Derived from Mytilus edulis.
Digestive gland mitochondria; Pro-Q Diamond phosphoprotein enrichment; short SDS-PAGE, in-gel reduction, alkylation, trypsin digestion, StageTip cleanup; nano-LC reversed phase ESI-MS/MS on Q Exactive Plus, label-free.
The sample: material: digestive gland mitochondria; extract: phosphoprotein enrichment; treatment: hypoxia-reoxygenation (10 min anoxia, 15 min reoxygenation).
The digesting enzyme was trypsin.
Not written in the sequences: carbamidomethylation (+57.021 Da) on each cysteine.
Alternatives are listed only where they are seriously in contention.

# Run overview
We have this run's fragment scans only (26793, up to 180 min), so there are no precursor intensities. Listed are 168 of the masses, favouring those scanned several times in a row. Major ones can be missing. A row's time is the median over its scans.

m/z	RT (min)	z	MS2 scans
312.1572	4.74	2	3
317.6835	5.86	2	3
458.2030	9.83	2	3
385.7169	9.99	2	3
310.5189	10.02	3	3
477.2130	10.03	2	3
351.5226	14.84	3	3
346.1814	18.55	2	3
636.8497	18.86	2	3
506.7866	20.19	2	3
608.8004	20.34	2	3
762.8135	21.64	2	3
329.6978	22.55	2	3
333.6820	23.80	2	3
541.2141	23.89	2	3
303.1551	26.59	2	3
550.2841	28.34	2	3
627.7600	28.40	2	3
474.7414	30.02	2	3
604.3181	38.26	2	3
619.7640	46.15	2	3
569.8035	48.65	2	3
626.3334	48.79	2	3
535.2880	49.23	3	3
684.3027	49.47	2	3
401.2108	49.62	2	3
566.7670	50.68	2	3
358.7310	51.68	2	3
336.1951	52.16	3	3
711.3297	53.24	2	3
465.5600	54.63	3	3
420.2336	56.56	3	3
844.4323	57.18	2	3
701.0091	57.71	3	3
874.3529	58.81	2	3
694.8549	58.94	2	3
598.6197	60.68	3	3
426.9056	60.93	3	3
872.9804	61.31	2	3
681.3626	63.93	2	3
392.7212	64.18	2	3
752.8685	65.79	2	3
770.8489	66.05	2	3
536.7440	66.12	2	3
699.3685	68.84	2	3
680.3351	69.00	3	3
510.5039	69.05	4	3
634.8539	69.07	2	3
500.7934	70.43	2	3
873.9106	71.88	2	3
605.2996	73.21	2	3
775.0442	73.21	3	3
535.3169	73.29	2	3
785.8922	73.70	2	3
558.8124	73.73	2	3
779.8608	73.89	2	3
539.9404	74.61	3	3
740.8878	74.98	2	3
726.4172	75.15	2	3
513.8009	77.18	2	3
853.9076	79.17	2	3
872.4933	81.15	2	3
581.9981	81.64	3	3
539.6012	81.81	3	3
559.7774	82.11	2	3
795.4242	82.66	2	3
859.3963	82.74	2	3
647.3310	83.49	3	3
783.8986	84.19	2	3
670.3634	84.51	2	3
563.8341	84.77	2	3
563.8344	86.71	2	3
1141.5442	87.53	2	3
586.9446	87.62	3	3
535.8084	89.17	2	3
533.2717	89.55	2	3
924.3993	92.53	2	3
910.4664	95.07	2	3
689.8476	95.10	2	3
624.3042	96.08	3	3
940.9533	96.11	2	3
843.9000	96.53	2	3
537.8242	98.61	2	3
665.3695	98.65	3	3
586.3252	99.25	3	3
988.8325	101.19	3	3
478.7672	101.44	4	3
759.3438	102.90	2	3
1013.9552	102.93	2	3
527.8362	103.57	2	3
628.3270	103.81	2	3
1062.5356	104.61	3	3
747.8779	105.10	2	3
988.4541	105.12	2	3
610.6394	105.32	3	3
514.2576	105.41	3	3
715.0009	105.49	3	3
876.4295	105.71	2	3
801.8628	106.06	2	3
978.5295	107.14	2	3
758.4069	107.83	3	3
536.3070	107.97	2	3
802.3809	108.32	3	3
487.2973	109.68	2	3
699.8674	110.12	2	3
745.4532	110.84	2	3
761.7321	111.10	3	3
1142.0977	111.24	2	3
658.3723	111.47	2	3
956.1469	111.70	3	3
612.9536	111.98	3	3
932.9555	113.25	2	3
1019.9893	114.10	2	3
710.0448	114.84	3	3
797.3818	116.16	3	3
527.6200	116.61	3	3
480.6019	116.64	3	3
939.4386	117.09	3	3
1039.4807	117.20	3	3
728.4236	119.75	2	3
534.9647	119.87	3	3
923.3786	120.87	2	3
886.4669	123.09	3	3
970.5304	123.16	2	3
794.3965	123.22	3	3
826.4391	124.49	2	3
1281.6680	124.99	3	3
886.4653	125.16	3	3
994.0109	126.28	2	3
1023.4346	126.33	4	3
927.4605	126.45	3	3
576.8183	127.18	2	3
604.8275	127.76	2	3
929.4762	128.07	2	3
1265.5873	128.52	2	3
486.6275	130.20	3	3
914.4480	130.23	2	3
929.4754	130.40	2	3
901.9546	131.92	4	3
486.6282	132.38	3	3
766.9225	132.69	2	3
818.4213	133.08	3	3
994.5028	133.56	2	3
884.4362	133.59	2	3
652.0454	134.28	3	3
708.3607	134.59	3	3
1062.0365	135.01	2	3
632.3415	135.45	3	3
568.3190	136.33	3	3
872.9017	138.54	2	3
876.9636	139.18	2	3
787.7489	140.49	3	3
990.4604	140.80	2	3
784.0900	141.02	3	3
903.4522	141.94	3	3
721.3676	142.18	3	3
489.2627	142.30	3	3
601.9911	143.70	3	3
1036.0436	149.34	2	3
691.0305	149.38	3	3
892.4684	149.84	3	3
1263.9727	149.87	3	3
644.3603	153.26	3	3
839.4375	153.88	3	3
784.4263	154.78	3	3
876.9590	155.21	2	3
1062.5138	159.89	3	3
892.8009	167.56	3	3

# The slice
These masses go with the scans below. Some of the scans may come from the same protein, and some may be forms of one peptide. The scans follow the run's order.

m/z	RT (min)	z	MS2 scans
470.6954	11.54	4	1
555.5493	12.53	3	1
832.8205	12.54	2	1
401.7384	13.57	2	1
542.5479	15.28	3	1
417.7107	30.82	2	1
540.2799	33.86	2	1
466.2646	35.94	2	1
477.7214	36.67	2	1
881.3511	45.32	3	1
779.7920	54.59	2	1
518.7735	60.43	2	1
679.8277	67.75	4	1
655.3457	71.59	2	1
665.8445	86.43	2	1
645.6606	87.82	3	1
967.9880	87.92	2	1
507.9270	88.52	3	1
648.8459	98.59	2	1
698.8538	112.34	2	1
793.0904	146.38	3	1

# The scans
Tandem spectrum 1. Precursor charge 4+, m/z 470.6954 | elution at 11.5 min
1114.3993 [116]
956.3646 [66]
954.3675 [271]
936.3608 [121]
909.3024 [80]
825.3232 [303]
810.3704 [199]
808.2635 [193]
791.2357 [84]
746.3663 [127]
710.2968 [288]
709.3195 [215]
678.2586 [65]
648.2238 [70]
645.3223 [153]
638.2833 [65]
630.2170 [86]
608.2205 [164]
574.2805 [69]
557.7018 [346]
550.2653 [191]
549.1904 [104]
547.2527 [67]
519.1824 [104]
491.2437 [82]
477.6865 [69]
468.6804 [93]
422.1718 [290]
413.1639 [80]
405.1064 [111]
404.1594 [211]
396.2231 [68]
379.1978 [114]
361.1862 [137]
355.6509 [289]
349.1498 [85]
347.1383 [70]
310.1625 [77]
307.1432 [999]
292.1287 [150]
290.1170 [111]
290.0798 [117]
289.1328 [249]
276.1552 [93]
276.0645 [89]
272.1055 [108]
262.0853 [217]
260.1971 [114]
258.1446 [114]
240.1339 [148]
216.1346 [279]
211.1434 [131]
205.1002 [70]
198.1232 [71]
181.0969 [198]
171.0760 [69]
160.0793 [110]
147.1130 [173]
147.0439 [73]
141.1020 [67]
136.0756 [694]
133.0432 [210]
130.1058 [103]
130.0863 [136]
Possible identities:
#1 SKYQGTTCEDCKDCK (confidence 99%)
From: Integrin beta (MEDL_31257, A0A8S3S6M3)
Identified fragments: 147.1130 is y1, 307.1432 is y2, 422.1718 is y3, 550.2653 is y4, 710.2968 is y5, 355.6509 is y5++, 825.3232 is y6, 413.1639 is y6++, 954.3675 is y7, 477.6865 is y7++, 1114.3993 is y8, 557.7018 is y8++, 608.2205 is y9++, 216.1346 is b2, 379.1978 is b3, 130.0863 is y1-NH3, 289.1328 is y2-H2O, 290.1170 is y2-NH3, 404.1594 is y3-H2O, 347.1383 is y5-NH3++, 936.3608 is y7-H2O, 468.6804 is y7-H2O++, 549.1904 is y8-NH3++, 678.2586 is y11-H2O++, 198.1232 is b2-H2O, 361.1862 is b3-H2O, 181.0969 is b3-H2O++, 547.2527 is b5-NH3, 262.0853 is TC internal, 276.0645 is DC internal, 290.0798 is CE internal, 292.1287 is YQ internal, 349.1498 is YQG internal, 405.1064 is CED internal, 133.0432 is Imm-C(cam), 136.0756 is Imm-Y

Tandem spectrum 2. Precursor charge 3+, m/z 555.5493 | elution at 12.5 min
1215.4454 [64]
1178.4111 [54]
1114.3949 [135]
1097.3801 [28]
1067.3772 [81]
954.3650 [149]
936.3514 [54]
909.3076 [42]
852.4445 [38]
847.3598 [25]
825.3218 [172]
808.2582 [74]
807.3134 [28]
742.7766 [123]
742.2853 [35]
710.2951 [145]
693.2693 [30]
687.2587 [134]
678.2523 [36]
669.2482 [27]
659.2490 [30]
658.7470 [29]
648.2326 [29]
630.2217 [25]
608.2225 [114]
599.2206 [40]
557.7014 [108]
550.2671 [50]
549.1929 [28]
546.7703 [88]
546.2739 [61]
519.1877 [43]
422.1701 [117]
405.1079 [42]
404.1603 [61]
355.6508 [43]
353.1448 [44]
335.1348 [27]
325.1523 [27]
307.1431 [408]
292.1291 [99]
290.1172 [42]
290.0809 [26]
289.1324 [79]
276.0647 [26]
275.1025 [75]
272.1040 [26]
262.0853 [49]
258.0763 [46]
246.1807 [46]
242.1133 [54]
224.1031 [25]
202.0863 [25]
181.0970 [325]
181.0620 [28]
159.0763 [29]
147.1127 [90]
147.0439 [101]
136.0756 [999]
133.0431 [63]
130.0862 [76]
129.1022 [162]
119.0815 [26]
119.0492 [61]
Against scan 1, this peptide measures about 215.13 Da lighter. The peaks in common include that scan's y4, y5, y5++, y6, y7, y8, y8++ and y9++.
Possible identities:
#1 YQGTTCEDCKDCK (confidence 99%)
From: Integrin beta (MEDL_31257, A0A8S3S6M3)
Identified fragments: 147.1127 is y1, 307.1431 is y2, 422.1701 is y3, 550.2671 is y4, 710.2951 is y5, 355.6508 is y5++, 825.3218 is y6, 954.3650 is y7, 1114.3949 is y8, 557.7014 is y8++, 1215.4454 is y9, 608.2225 is y9++, 658.7470 is y10++, 687.2587 is y11++, 292.1291 is b2, 129.1022 is y1-H2O, 130.0862 is y1-NH3, 289.1324 is y2-H2O, 290.1172 is y2-NH3, 404.1603 is y3-H2O, 807.3134 is y6-H2O, 936.3514 is y7-H2O, 549.1929 is y8-NH3++, 599.2206 is y9-H2O++, 678.2523 is y11-H2O++, 742.2853 is y12-H2O++, 742.7766 is y12-NH3++, 275.1025 is b2-NH3, 693.2693 is b6-H2O, 159.0763 is GT internal, 262.0853 is TC internal, 276.0647 is DC internal, 290.0809 is CE internal, 405.1079 is CED internal, 519.1877 is DCKD internal, 133.0431 is Imm-C(cam), 136.0756 is Imm-Y, 659.2490 is y10++ isotope

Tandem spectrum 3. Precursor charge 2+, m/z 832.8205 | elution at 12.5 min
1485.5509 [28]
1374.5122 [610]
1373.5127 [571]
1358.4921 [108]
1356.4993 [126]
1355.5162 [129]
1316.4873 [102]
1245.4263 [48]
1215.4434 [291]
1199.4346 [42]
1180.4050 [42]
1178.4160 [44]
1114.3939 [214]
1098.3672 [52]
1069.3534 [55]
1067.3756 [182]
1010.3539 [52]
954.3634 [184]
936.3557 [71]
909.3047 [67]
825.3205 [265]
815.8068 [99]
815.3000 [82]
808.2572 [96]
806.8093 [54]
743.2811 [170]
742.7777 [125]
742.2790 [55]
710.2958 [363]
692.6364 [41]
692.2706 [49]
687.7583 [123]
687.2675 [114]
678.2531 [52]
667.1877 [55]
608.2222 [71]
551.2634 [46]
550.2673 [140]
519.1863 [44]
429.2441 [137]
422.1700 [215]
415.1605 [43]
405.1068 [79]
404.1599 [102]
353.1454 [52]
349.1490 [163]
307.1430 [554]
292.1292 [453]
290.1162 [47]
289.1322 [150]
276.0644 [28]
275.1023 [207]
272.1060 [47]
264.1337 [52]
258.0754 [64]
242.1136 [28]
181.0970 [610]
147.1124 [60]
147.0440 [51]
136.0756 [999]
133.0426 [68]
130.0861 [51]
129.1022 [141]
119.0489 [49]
The same neutral mass as scan 2, at another charge and at about the same time. The peaks in common include scan 2's y3, y4, y5, y6, y7, y8, y9 and y9++.
Possible identities:
#1 YQGTTCEDCKDCK (confidence 99%)
From: Integrin beta (MEDL_31257, A0A8S3S6M3)
Identified fragments: 147.1124 is y1, 307.1430 is y2, 422.1700 is y3, 550.2673 is y4, 710.2958 is y5, 825.3205 is y6, 954.3634 is y7, 1114.3939 is y8, 1215.4434 is y9, 608.2222 is y9++, 1316.4873 is y10, 1373.5127 is y11, 292.1292 is b2, 349.1490 is b3, 1358.4921 is b11, 129.1022 is y1-H2O, 130.0861 is y1-NH3, 289.1322 is y2-H2O, 290.1162 is y2-NH3, 404.1599 is y3-H2O, 936.3557 is y7-H2O, 678.2531 is y11-H2O++, 742.2790 is y12-H2O++, 742.7777 is y12-NH3++, 275.1023 is b2-NH3, 264.1337 is a2, 276.0644 is DC internal, 405.1068 is CED internal, 519.1863 is DCKD internal, 133.0426 is Imm-C(cam), 136.0756 is Imm-Y, 743.2811 is y12-NH3++ isotope, 1374.5122 is y11 isotope

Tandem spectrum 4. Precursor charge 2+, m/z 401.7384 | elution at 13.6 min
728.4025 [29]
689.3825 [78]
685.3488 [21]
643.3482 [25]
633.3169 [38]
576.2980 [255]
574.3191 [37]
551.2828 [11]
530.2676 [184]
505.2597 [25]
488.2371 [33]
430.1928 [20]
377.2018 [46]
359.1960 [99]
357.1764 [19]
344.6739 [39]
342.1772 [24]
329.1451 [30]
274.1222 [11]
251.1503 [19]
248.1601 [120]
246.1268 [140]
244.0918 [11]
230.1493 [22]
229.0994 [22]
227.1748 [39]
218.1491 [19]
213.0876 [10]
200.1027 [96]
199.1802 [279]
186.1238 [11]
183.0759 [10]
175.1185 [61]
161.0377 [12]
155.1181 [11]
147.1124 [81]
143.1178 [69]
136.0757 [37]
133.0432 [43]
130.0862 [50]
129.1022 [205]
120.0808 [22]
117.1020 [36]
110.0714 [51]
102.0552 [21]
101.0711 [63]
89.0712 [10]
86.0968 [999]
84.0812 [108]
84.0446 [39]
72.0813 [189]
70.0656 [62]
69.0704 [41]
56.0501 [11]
Possible identities:
#1 IIAQETK (confidence 99%)
From: Integrin beta (MEDL_31257, A0A8S3S6M3)
Identified fragments: 147.1124 is y1, 248.1601 is y2, 377.2018 is y3, 505.2597 is y4, 576.2980 is y5, 689.3825 is y6, 227.1748 is b2, 129.1022 is y1-H2O, 130.0862 is y1-NH3, 230.1493 is y2-H2O, 488.2371 is y4-NH3, 199.1802 is a2, 200.1027 is AQ internal, 329.1451 is AQE internal, 430.1928 is AQET internal, 84.0446 is Imm-E-H2O, 84.0812 is Imm-K-NH3, 86.0968 is Imm-L/I, 101.0711 is Imm-Q, 102.0552 is Imm-E

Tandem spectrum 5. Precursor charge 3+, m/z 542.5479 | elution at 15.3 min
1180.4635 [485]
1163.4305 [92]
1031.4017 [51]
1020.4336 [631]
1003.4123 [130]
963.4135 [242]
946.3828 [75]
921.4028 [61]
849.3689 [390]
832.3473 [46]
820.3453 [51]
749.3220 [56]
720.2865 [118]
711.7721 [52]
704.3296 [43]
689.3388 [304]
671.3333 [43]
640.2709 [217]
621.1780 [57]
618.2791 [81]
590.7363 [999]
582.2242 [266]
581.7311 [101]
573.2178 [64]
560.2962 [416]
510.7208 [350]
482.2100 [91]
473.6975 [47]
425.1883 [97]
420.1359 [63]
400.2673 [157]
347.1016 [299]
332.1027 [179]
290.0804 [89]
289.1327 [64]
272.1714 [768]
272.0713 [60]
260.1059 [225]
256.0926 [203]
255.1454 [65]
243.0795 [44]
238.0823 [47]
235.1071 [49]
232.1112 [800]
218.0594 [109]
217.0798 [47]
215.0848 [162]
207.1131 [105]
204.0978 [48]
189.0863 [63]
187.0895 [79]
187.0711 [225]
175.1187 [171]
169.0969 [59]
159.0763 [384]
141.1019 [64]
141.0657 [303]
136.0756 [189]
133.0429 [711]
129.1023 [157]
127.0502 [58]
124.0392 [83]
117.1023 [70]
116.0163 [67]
Possible identities:
#1 GECVCGNCECKPR (confidence 99%)
From: Integrin beta (MEDL_31257, A0A8S3S6M3)
Identified fragments: 175.1187 is y1, 272.1714 is y2, 400.2673 is y3, 560.2962 is y4, 689.3388 is y5, 849.3689 is y6, 425.1883 is y6++, 963.4135 is y7, 482.2100 is y7++, 1020.4336 is y8, 510.7208 is y8++, 1180.4635 is y9, 590.7363 is y9++, 640.2709 is y10++, 720.2865 is y11++, 187.0711 is b2, 347.1016 is b3, 255.1454 is y2-NH3, 671.3333 is y5-H2O, 832.3473 is y6-NH3, 946.3828 is y7-NH3, 473.6975 is y7-NH3++, 1003.4123 is y8-NH3, 1163.4305 is y9-NH3, 581.7311 is y9-H2O++, 582.2242 is y9-NH3++, 711.7721 is y11-NH3++, 159.0763 is a2, 218.0594 is CG internal, 232.1112 is CV-CO internal, 260.1059 is CV internal, 272.0713 is EC-H2O internal, 289.1327 is CK internal, 290.0804 is EC internal, 332.1027 is CGN internal, 420.1359 is CVC internal, 133.0429 is Imm-C(cam)

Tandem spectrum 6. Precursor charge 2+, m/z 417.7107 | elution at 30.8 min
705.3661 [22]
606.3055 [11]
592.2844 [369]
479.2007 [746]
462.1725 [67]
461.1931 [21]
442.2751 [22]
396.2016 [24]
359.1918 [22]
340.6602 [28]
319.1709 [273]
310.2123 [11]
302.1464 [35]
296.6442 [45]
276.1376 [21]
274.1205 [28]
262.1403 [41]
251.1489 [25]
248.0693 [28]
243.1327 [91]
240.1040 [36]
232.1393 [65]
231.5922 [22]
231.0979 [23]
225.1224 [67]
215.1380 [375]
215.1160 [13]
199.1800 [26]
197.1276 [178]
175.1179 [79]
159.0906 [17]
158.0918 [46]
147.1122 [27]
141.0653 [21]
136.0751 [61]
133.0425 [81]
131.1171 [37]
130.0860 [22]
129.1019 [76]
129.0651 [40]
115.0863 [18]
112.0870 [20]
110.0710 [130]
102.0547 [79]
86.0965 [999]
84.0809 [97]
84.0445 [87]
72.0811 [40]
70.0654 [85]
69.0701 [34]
Possible identities:
#1 ELICSGR (confidence 99%)
From: Integrin beta (MEDL_31257, A0A8S3S6M3)
Identified fragments: 175.1179 is y1, 232.1393 is y2, 319.1709 is y3, 479.2007 is y4, 240.1040 is y4++, 592.2844 is y5, 296.6442 is y5++, 705.3661 is y6, 243.1327 is b2, 158.0918 is y1-NH3, 215.1160 is y2-NH3, 302.1464 is y3-NH3, 461.1931 is y4-H2O, 462.1725 is y4-NH3, 231.0979 is y4-H2O++, 231.5922 is y4-NH3++, 225.1224 is b2-H2O, 102.0547 is a1, 215.1380 is a2, 248.0693 is CS internal, 274.1205 is IC internal, 84.0445 is Imm-E-H2O, 86.0965 is Imm-L/I, 112.0870 is Imm-R-NH3, 133.0425 is Imm-C(cam)

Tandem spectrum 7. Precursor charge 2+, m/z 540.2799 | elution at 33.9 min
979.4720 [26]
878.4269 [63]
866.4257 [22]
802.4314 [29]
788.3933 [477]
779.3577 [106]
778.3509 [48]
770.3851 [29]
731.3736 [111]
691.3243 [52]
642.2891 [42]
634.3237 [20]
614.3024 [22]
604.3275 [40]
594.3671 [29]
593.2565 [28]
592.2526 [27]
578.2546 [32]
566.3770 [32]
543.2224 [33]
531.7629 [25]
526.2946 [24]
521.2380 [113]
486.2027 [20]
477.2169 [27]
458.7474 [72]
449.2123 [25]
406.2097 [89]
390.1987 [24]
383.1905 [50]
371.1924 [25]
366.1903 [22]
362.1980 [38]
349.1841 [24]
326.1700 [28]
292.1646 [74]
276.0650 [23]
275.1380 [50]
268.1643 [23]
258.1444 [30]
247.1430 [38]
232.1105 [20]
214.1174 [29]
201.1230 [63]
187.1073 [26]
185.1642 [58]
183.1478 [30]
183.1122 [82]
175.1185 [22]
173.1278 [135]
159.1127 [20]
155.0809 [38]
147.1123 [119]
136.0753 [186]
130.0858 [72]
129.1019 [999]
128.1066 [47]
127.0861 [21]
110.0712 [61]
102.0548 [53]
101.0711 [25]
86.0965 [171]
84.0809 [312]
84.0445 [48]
Possible identities:
#1 YKGPIDCVK (confidence 99%)
From: Citrate transport protein (MEDL_48288, A0A8S3TWG4)
Identified fragments: 147.1123 is y1, 406.2097 is y3, 521.2380 is y4, 634.3237 is y5, 731.3736 is y6, 366.1903 is y6++, 788.3933 is y7, 458.7474 is y8++, 292.1646 is b2, 349.1841 is b3, 129.1019 is y1-H2O, 130.0858 is y1-NH3, 770.3851 is y7-H2O, 275.1380 is b2-NH3, 531.7629 is precursor-NH3++, 268.1643 is GPI internal, 326.1700 is PID internal, 383.1905 is GPID internal, 486.2027 is PIDC internal, 84.0809 is Imm-K-NH3, 86.0965 is Imm-L/I, 136.0753 is Imm-Y

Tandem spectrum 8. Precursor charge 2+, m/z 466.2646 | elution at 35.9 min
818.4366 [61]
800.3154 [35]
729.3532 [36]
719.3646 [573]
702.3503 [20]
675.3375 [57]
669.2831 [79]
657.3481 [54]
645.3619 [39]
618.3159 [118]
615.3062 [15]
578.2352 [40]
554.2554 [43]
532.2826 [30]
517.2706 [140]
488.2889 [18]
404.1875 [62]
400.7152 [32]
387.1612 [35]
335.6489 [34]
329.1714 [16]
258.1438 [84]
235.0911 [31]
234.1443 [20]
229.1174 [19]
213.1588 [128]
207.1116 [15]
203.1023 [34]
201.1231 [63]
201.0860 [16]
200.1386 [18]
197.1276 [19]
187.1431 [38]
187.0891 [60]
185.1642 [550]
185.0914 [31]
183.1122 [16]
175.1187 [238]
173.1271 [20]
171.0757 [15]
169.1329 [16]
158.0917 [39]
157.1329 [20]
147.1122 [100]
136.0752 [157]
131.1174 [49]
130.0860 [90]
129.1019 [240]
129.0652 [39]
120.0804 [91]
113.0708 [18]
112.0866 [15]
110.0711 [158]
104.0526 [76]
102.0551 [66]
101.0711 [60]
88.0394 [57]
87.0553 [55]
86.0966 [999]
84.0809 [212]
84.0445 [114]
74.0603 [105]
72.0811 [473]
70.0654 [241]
Possible identities:
#1 LVTTINDR (confidence 95%)
From: Integrin beta (MEDL_31257, A0A8S3S6M3)
Identified fragments: 175.1187 is y1, 404.1875 is y3, 517.2706 is y4, 618.3159 is y5, 719.3646 is y6, 818.4366 is y7, 213.1588 is b2, 158.0917 is y1-NH3, 387.1612 is y3-NH3, 400.7152 is y7-H2O++, 185.1642 is a2, 173.1271 is VT-CO internal, 183.1122 is VT-H2O internal, 185.0914 is TT-H2O internal, 201.1231 is VT internal, 203.1023 is TT internal, 72.0811 is Imm-V, 74.0603 is Imm-T, 86.0966 is Imm-L/I, 87.0553 is Imm-N, 88.0394 is Imm-D, 112.0866 is Imm-R-NH3

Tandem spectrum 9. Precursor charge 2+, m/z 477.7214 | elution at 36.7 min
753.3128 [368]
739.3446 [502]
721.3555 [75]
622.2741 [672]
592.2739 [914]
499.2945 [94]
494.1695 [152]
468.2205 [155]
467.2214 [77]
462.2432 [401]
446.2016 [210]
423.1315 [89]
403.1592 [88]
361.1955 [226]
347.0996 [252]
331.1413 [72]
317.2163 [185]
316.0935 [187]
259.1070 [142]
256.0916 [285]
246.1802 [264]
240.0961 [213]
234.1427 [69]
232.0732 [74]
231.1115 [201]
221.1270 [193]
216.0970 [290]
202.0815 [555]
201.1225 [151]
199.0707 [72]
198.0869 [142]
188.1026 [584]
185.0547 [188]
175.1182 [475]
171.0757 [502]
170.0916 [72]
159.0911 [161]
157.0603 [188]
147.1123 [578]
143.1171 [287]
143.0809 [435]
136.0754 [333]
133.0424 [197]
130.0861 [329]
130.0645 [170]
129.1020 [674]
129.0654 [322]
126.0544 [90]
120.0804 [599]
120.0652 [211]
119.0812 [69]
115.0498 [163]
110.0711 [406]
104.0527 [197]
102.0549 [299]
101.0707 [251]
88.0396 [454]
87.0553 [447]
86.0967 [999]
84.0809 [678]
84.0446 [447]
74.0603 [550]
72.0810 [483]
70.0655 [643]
Possible identities:
#1 NTFDCAVK (confidence 99%)
From: Citrate transport protein (MEDL_48288, A0A8S3TWG4)
Identified fragments: 147.1123 is y1, 246.1802 is y2, 317.2163 is y3, 592.2739 is y5, 739.3446 is y6, 216.0970 is b2, 129.1020 is y1-H2O, 130.0861 is y1-NH3, 198.0869 is b2-H2O, 199.0707 is b2-NH3, 87.0553 is a1, 188.1026 is a2, 331.1413 is CAV internal, 347.0996 is DCA internal, 423.1315 is FDC internal, 494.1695 is FDCA internal, 72.0810 is Imm-V, 74.0603 is Imm-T, 84.0809 is Imm-K-NH3, 88.0396 is Imm-D, 120.0804 is Imm-F, 133.0424 is Imm-C(cam)

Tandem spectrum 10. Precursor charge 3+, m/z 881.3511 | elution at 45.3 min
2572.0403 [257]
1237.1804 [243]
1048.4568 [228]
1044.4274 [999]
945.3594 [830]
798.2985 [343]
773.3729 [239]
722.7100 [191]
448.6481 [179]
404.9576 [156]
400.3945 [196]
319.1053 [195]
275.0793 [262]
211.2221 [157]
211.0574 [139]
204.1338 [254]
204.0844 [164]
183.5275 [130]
Possible identities:
#1 NCNNHGTFVCGTCACDDKYYGK as its M+1 isotope (confidence 90%)
From: Integrin beta (MEDL_31257, A0A8S3S6M3)
Identified fragments: 204.1338 is y2, 773.3729 is y6, 275.0793 is b2, 798.2985 is b7, 945.3594 is b8, 1044.4274 is b9, 319.1053 is CGT internal

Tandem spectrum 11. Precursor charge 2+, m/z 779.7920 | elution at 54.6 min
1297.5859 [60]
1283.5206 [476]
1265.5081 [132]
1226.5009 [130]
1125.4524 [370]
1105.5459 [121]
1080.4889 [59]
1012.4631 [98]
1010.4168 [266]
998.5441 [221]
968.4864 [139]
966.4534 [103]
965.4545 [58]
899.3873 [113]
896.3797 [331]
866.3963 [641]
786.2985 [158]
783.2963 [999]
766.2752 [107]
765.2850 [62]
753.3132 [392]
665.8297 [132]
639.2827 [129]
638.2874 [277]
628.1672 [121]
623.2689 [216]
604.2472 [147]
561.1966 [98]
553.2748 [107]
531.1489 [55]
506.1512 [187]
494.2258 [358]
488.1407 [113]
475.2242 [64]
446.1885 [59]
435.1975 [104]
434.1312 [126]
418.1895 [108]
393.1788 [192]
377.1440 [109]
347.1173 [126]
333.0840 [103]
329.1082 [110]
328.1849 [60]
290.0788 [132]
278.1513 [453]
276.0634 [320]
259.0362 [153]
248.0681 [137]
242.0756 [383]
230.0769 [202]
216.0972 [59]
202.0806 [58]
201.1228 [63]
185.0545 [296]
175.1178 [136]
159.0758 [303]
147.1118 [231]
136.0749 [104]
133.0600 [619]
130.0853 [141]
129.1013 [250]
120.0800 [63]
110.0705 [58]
Possible identities:
#1 DCGTDNICETDMK (confidence 99%)
From: Uncharacterized protein (MEDL_39, A0A8S3PP26)
Identified fragments: 147.1118 is y1, 278.1513 is y2, 393.1788 is y3, 494.2258 is y4, 623.2689 is y5, 783.2963 is y6, 896.3797 is y7, 1010.4168 is y8, 1125.4524 is y9, 1226.5009 is y10, 1283.5206 is y11, 276.0634 is b2, 333.0840 is b3, 434.1312 is b4, 129.1013 is y1-H2O, 130.0853 is y1-NH3, 765.2850 is y6-H2O, 766.2752 is y6-NH3, 1265.5081 is y11-H2O, 531.1489 is b5-H2O, 248.0681 is a2, 159.0758 is GT internal, 202.0806 is DN-CO internal, 230.0769 is DN internal, 290.0788 is CE internal, 506.1512 is CETD internal

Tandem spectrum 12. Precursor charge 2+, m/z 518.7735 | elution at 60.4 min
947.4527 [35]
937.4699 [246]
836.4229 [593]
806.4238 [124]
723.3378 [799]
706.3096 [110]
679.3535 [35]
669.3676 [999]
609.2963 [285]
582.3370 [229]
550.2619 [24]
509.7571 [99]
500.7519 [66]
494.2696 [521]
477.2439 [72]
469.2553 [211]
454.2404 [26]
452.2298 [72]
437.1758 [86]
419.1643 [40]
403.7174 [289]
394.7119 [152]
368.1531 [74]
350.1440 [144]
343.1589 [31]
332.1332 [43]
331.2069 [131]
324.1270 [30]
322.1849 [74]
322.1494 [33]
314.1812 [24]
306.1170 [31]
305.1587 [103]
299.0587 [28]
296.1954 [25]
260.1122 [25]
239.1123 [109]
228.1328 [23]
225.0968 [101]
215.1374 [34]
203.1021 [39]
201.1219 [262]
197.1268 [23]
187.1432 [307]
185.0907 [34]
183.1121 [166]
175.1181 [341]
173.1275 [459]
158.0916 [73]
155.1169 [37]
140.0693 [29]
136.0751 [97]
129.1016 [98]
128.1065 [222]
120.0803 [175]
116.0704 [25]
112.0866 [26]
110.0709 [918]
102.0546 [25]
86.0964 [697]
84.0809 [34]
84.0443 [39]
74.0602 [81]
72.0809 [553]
Possible identities:
#1 VTINDYGVR (confidence 99%)
From: Citrate transport protein (MEDL_48288, A0A8S3TWG4)
Identified fragments: 175.1181 is y1, 331.2069 is y3, 494.2696 is y4, 609.2963 is y5, 723.3378 is y6, 836.4229 is y7, 937.4699 is y8, 201.1219 is b2, 158.0916 is y1-NH3, 314.1812 is y3-NH3, 477.2439 is y4-NH3, 706.3096 is y6-NH3, 183.1121 is b2-H2O, 296.1954 is b3-H2O, 173.1275 is a2, 187.1432 is TI-CO internal, 197.1268 is TI-H2O internal, 215.1374 is TI internal, 228.1328 is IN internal, 343.1589 is IND internal, 72.0809 is Imm-V, 74.0602 is Imm-T, 86.0964 is Imm-L/I, 112.0866 is Imm-R-NH3, 136.0751 is Imm-Y

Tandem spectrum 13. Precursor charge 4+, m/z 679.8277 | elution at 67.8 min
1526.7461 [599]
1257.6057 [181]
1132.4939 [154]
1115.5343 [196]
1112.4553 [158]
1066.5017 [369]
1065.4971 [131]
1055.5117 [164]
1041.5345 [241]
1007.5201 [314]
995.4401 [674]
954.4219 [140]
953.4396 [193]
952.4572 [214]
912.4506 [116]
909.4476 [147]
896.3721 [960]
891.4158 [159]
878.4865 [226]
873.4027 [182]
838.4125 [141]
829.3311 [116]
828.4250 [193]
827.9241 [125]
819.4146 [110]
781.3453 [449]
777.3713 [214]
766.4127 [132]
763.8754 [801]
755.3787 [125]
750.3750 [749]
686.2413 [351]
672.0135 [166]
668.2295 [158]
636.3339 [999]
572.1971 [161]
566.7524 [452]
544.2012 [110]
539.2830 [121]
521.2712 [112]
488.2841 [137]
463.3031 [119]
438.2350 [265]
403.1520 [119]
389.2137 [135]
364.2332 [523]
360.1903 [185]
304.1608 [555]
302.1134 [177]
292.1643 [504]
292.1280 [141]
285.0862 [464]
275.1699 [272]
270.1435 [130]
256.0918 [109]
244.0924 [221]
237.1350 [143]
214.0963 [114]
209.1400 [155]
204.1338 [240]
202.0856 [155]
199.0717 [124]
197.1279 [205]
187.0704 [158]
Possible identities:
#1 WDTGENPVYKPATSEYKNPTYAGK (confidence 99%)
From: Integrin beta (MEDL_31257, A0A8S3S6M3)
Identified fragments: 204.1338 is y2, 275.1699 is y3, 438.2350 is y4, 539.2830 is y5, 270.1435 is y5++, 636.3339 is y6, 750.3750 is y7, 1041.5345 is y9, 521.2712 is y9++, 1257.6057 is y11, 1526.7461 is y14, 763.8754 is y14++, 827.9241 is y15++, 909.4476 is y16++, 1007.5201 is y18++, 672.0135 is y18+++, 302.1134 is b2, 819.4146 is y15-NH3++, 686.2413 is b6-NH3, 292.1280 is YAG internal, 360.1903 is PVY internal, 488.2841 is PVYK internal, 828.4250 is y15++ isotope

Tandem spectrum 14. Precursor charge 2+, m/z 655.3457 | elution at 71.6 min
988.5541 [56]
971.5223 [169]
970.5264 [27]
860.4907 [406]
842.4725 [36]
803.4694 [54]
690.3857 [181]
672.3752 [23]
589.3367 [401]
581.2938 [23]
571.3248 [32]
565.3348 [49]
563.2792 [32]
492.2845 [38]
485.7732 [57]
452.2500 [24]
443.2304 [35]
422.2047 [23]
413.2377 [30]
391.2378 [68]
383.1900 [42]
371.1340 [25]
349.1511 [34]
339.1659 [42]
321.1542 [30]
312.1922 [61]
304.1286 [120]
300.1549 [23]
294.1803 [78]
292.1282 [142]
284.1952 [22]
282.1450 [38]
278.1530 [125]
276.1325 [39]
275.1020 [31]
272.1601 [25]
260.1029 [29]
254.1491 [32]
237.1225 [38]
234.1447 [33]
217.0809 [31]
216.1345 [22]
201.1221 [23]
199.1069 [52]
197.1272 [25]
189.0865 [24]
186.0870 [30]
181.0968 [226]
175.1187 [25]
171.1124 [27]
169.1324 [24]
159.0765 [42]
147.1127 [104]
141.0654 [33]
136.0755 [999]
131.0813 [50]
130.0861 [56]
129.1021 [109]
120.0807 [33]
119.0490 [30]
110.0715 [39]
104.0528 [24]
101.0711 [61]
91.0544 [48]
Possible identities:
#1 GTYQGLTPTIMK (confidence 99%)
From: Citrate transport protein (MEDL_48288, A0A8S3TWG4)
Identified fragments: 147.1127 is y1, 278.1530 is y2, 391.2378 is y3, 492.2845 is y4, 589.3367 is y5, 690.3857 is y6, 803.4694 is y7, 860.4907 is y8, 988.5541 is y9, 159.0765 is b2, 129.1021 is y1-H2O, 130.0861 is y1-NH3, 571.3248 is y5-H2O, 672.3752 is y6-H2O, 842.4725 is y8-H2O, 971.5223 is y9-NH3, 485.7732 is y9-H2O++, 141.0654 is b2-H2O, 304.1286 is b3-H2O, 131.0813 is a2, 171.1124 is GL internal, 181.0968 is TP-H2O internal, 186.0870 is QG internal, 199.1069 is TP internal, 254.1491 is GLT-H2O internal, 272.1601 is GLT internal, 282.1450 is TPT-H2O internal, 292.1282 is YQ internal, 294.1803 is LTP-H2O internal, 300.1549 is TPT internal, 312.1922 is LTP internal, 349.1511 is YQG internal, 413.2377 is LTPT internal, 443.2304 is PTIM internal, 101.0711 is Imm-Q, 104.0528 is Imm-M, 136.0755 is Imm-Y

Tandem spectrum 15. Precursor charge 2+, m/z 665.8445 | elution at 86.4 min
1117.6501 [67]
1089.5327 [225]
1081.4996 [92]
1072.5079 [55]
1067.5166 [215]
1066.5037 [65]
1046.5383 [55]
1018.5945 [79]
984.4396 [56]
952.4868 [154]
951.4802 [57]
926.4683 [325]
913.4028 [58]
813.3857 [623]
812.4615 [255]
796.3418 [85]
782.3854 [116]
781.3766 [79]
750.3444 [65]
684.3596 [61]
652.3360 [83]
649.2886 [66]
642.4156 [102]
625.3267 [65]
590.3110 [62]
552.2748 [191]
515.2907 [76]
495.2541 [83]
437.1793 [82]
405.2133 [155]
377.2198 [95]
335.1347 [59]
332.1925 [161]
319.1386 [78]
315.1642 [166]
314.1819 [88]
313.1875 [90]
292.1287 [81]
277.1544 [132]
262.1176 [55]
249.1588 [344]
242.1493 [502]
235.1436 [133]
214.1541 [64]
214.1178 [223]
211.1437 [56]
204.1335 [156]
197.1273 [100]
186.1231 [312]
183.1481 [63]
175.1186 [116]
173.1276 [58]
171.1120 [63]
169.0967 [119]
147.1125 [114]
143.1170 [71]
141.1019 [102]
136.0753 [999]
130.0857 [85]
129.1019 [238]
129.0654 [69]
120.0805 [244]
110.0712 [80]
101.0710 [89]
Possible identities:
#1 GAIYIFNGYQGK (confidence 99%)
From: Uncharacterized protein (MEDL_39, A0A8S3PP26)
Identified fragments: 147.1125 is y1, 204.1335 is y2, 332.1925 is y3, 495.2541 is y4, 552.2748 is y5, 813.3857 is y7, 926.4683 is y8, 1089.5327 is y9, 129.0654 is b2, 242.1493 is b3, 405.2133 is b4, 129.1019 is y1-H2O, 130.0857 is y1-NH3, 186.1231 is y2-H2O, 314.1819 is y3-H2O, 315.1642 is y3-NH3, 649.2886 is y6-NH3, 1072.5079 is y9-NH3, 101.0710 is a2, 214.1541 is a3, 377.2198 is a4, 249.1588 is IY-CO internal, 262.1176 is FN internal, 277.1544 is IY internal, 292.1287 is YQ internal, 319.1386 is FNG internal, 335.1347 is NGY internal, 120.0805 is Imm-F, 136.0753 is Imm-Y

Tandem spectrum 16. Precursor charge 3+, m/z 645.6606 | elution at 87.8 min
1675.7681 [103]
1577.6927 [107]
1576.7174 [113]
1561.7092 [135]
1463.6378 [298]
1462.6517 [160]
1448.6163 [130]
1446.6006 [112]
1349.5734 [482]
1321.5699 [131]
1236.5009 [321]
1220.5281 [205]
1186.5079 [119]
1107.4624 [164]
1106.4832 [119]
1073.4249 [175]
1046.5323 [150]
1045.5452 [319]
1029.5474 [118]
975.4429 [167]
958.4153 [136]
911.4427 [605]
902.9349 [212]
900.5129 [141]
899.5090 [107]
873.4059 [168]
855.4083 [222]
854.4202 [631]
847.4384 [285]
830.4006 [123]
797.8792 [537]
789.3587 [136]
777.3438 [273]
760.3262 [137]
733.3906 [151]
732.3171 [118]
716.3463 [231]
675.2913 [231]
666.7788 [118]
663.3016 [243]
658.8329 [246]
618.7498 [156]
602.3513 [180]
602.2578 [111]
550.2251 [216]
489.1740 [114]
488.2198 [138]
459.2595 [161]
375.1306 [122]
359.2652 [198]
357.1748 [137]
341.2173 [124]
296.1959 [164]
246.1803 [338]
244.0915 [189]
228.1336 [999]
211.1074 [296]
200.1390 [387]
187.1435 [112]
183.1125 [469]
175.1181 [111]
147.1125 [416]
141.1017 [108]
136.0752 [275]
Possible identities:
#1 INLYDRDPTNMNELVK (confidence 99%)
From: CAV3 (MEDL_66556, A0A8S3VEB4)
Identified fragments: 147.1125 is y1, 246.1803 is y2, 359.2652 is y3, 602.3513 is y5, 733.3906 is y6, 847.4384 is y7, 1045.5452 is y9, 658.8329 is y11++, 716.3463 is y12++, 797.8792 is y13++, 854.4202 is y14++, 911.4427 is y15++, 228.1336 is b2, 341.2173 is b3, 1576.7174 is b13, 830.4006 is y7-NH3, 789.3587 is y13-NH3++, 902.9349 is y15-NH3++, 211.1074 is b2-NH3, 873.4059 is b7-NH3, 200.1390 is a2, 244.0915 is NE internal, 357.1748 is NEL internal, 375.1306 is MNE internal, 488.2198 is MNEL internal, 489.1740 is NMNE internal, 550.2251 is YDRD internal, 136.0752 is Imm-Y

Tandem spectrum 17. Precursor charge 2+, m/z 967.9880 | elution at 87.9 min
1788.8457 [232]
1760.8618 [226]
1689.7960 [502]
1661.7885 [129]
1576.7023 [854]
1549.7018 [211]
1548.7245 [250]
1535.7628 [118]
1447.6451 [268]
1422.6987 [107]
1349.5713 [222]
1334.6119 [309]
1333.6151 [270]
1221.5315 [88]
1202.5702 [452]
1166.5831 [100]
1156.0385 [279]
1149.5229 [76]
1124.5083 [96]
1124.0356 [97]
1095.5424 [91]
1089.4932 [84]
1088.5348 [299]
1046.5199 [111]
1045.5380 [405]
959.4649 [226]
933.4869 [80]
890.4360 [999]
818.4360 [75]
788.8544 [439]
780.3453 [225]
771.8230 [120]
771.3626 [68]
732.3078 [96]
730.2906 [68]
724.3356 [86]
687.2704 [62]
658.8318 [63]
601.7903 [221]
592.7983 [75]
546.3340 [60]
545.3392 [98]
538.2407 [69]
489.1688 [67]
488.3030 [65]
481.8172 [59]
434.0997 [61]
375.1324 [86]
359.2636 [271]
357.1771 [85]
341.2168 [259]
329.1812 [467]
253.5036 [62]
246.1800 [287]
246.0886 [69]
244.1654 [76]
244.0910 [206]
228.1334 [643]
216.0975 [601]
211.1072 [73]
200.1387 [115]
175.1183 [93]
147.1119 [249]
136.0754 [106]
The same neutral mass as scan 16, at another charge and at about the same time. The peaks in common include that scan's b2, b3, b13, y1, y2, y3, y9 and y11++.
Possible identities:
#1 INLYDRDPTNMNELVK (confidence 99%)
From: CAV3 (MEDL_66556, A0A8S3VEB4)
Identified fragments: 147.1119 is y1, 246.1800 is y2, 359.2636 is y3, 488.3030 is y4, 1045.5380 is y9, 658.8318 is y11++, 228.1334 is b2, 341.2168 is b3, 890.4360 is b7, 1088.5348 is b9, 1202.5702 is b10, 601.7903 is b10++, 1333.6151 is b11, 1447.6451 is b12, 724.3356 is b12++, 1576.7023 is b13, 788.8544 is b13++, 1689.7960 is b14, 1788.8457 is b15, 211.1072 is b2-NH3, 780.3453 is b13-NH3++, 200.1387 is a2, 1661.7885 is a14, 1760.8618 is a15, 959.4649 is precursor-NH3++, 216.0975 is TN internal, 244.0910 is NE internal, 246.0886 is NM internal, 357.1771 is NEL internal, 375.1324 is MNE internal, 687.2704 is PTNMNE internal, 136.0754 is Imm-Y, 1334.6119 is b11 isotope

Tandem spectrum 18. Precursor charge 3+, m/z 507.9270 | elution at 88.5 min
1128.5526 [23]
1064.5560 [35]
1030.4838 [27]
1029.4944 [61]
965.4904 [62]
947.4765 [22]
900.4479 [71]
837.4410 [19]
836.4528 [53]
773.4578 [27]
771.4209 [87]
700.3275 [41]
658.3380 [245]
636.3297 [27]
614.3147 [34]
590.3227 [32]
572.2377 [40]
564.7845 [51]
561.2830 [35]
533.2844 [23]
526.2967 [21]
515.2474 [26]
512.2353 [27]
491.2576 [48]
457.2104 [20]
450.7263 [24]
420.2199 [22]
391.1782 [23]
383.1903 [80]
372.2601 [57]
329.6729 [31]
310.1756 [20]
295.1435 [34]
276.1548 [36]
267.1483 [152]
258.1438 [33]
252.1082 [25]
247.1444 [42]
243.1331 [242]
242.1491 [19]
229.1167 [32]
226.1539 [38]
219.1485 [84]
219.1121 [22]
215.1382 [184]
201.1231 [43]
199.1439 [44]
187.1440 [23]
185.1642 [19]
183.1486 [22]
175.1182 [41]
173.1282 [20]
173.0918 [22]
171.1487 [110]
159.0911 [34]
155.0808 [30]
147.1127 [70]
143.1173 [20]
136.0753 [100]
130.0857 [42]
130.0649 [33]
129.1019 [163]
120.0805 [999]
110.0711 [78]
Possible identities:
#1 FFVVESLKDM[Oxidation]YK (confidence 99%)
From: Citrate transport protein (MEDL_48288, A0A8S3TWG4)
Identified fragments: 147.1127 is y1, 310.1756 is y2, 457.2104 is y3, 572.2377 is y4, 700.3275 is y5, 900.4479 is y7, 450.7263 is y7++, 1029.4944 is y8, 515.2474 is y8++, 1128.5526 is y9, 564.7845 is y9++, 614.3147 is y10++, 295.1435 is b2, 533.2844 is b9++, 129.1019 is y1-H2O, 130.0857 is y1-NH3, 636.3297 is y5-CH4SO, 836.4528 is y7-CH4SO, 965.4904 is y8-CH4SO, 1064.5560 is y9-CH4SO, 267.1483 is a2, 171.1487 is VV-CO internal, 173.1282 is SL-CO internal, 199.1439 is VV internal, 201.1231 is SL internal, 219.1485 is FV-CO internal, 229.1167 is VE internal, 247.1444 is FV internal, 120.0805 is Imm-F, 136.0753 is Imm-Y

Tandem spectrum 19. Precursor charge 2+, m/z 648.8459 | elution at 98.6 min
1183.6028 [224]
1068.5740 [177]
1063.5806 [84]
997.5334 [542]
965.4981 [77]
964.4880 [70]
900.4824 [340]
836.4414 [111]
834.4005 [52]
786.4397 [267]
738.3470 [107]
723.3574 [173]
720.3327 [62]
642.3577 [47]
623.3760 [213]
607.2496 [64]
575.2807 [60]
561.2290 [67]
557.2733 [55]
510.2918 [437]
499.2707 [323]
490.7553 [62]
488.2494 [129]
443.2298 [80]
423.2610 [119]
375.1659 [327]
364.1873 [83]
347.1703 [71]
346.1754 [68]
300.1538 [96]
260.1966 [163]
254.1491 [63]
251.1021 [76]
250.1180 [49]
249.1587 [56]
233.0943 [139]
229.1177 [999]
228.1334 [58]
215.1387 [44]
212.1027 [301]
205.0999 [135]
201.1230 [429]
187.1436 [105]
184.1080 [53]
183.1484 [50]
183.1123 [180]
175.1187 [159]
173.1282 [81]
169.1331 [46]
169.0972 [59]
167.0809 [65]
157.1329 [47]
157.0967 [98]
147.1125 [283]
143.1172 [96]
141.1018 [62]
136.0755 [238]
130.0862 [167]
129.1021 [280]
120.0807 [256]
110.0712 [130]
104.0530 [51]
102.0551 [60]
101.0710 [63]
Possible identities:
#1 IDAPNYISYLK (confidence 99%)
From: Uncharacterized protein (MEDL_39, A0A8S3PP26)
Identified fragments: 147.1125 is y1, 260.1966 is y2, 423.2610 is y3, 510.2918 is y4, 623.3760 is y5, 786.4397 is y6, 900.4824 is y7, 997.5334 is y8, 499.2707 is y8++, 1068.5740 is y9, 1183.6028 is y10, 229.1177 is b2, 300.1538 is b3, 129.1021 is y1-H2O, 130.0862 is y1-NH3, 490.7553 is y8-NH3++, 201.1230 is a2, 141.1018 is AP-CO internal, 169.0972 is AP internal, 184.1080 is PN-CO internal, 212.1027 is PN internal, 251.1021 is SY internal, 346.1754 is YIS-H2O internal, 364.1873 is YIS internal, 375.1659 is PNY internal, 488.2494 is PNYI internal, 575.2807 is PNYIS internal, 738.3470 is PNYISY internal, 136.0755 is Imm-Y

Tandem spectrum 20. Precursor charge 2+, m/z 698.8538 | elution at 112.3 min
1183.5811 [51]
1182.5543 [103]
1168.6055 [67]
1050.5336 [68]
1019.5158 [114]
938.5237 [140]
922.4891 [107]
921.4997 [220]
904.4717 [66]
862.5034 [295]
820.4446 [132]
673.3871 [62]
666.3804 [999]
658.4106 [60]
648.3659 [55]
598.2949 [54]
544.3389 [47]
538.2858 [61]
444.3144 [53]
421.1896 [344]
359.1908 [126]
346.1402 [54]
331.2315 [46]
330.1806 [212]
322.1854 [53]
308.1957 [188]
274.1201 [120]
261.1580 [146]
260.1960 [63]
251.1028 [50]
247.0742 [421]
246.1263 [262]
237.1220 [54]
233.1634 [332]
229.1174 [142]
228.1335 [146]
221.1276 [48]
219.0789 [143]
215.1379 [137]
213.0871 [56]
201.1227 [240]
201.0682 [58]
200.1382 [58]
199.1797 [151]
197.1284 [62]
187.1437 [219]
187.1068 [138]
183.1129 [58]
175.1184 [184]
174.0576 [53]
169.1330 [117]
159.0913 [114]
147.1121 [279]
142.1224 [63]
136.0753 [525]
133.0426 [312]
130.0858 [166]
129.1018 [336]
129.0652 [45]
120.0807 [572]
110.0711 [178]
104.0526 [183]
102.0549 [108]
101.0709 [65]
Possible identities:
#1 LTYDMDVDILAK (confidence 98%)
From: Uncharacterized protein (MEDL_39, A0A8S3PP26)
Identified fragments: 147.1121 is y1, 331.2315 is y3, 444.3144 is y4, 658.4106 is y6, 904.4717 is y8, 1182.5543 is y10, 215.1379 is b2, 129.1018 is y1-H2O, 130.0858 is y1-NH3, 200.1382 is y2-H2O, 201.1227 is y2-NH3, 197.1284 is b2-H2O, 187.1437 is a2, 346.1402 is MDV internal, 104.0526 is Imm-M, 136.0753 is Imm-Y

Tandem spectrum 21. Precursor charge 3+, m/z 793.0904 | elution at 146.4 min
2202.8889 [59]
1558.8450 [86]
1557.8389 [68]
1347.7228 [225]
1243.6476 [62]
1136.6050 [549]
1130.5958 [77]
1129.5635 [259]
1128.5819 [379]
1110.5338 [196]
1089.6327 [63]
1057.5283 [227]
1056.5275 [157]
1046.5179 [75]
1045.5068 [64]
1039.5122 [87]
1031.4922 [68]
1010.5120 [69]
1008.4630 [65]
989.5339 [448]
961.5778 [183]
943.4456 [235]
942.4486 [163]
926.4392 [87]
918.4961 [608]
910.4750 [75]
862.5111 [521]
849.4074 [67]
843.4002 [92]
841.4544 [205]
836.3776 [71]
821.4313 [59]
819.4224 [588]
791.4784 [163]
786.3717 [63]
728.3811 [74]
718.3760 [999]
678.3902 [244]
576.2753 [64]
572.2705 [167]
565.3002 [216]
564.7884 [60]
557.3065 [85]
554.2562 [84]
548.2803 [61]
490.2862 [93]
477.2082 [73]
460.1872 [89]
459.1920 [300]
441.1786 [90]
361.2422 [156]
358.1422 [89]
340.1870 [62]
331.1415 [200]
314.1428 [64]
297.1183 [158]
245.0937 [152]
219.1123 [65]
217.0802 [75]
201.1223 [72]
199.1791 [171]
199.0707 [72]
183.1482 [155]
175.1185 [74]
Possible identities:
#1 LLCGLGAGVSEAIFAVTPMETLK (confidence 99%)
From: Citrate transport protein (MEDL_48288, A0A8S3TWG4)
Identified fragments: 361.2422 is y3, 490.2862 is y4, 718.3760 is y6, 819.4224 is y7, 918.4961 is y8, 989.5339 is y9, 1136.6050 is y10, 557.3065 is b5, 841.4544 is b9, 1057.5283 is b11, 1128.5819 is b12, 1558.8450 is b16, 910.4750 is b10-H2O, 1039.5122 is b11-H2O, 199.1791 is a2, 199.0707 is SE-H2O internal, 201.1223 is VT internal, 217.0802 is SE internal, 219.1123 is FA internal, 331.1415 is LCG internal, 358.1422 is PME internal, 459.1920 is TPME internal, 572.2705 is PMETL internal

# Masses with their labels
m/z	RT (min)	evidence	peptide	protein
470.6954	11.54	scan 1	SKYQGTTCEDCKDCK	Integrin beta (A0A8S3S6M3)
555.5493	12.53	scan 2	YQGTTCEDCKDCK	Integrin beta (A0A8S3S6M3)
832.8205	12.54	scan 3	YQGTTCEDCKDCK	Integrin beta (A0A8S3S6M3)
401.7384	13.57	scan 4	IIAQETK	Integrin beta (A0A8S3S6M3)
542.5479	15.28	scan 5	GECVCGNCECKPR	Integrin beta (A0A8S3S6M3)
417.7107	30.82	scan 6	ELICSGR	Integrin beta (A0A8S3S6M3)
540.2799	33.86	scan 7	YKGPIDCVK	Citrate transport protein (A0A8S3TWG4)
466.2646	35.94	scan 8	LVTTINDR	Integrin beta (A0A8S3S6M3)
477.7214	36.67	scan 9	NTFDCAVK	Citrate transport protein (A0A8S3TWG4)
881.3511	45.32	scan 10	NCNNHGTFVCGTCACDDKYYGK as its M+1 isotope	Integrin beta (A0A8S3S6M3)
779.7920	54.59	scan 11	DCGTDNICETDMK	Uncharacterized protein (A0A8S3PP26)
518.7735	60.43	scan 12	VTINDYGVR	Citrate transport protein (A0A8S3TWG4)
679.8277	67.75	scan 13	WDTGENPVYKPATSEYKNPTYAGK	Integrin beta (A0A8S3S6M3)
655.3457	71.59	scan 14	GTYQGLTPTIMK	Citrate transport protein (A0A8S3TWG4)
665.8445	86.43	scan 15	GAIYIFNGYQGK	Uncharacterized protein (A0A8S3PP26)
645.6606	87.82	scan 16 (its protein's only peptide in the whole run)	INLYDRDPTNMNELVK	CAV3 (A0A8S3VEB4) (rests on one peptide)
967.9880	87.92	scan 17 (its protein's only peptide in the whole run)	INLYDRDPTNMNELVK	CAV3 (A0A8S3VEB4) (rests on one peptide)
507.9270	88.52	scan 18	FFVVESLKDM[Oxidation]YK	Citrate transport protein (A0A8S3TWG4)
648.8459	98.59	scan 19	IDAPNYISYLK	Uncharacterized protein (A0A8S3PP26)
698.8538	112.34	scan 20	LTYDMDVDILAK	Uncharacterized protein (A0A8S3PP26)
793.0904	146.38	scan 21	LLCGLGAGVSEAIFAVTPMETLK	Citrate transport protein (A0A8S3TWG4)

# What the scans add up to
- Scans 1, 2, 3, 4, 5, 6, 8, 10 and 13: 8 peptides of Integrin beta (MEDL_31257, A0A8S3S6M3). These scans cover residues 216-237, 261-280, 369-383, 453-459, 491-498 and 513-536 of its 536 residues.
- Scans 7, 9, 12, 14, 18 and 21: 6 peptides of Citrate transport protein (MEDL_48288, A0A8S3TWG4). These scans cover residues 39-56, 99-121, 153-164, 173-184 and 232-239 of its 285 residues.
- Scans 11, 15, 19 and 20: 4 peptides of Uncharacterized protein (MEDL_39, A0A8S3PP26). These scans cover residues 229-240, 456-468, 511-521 and 752-763 of its 898 residues.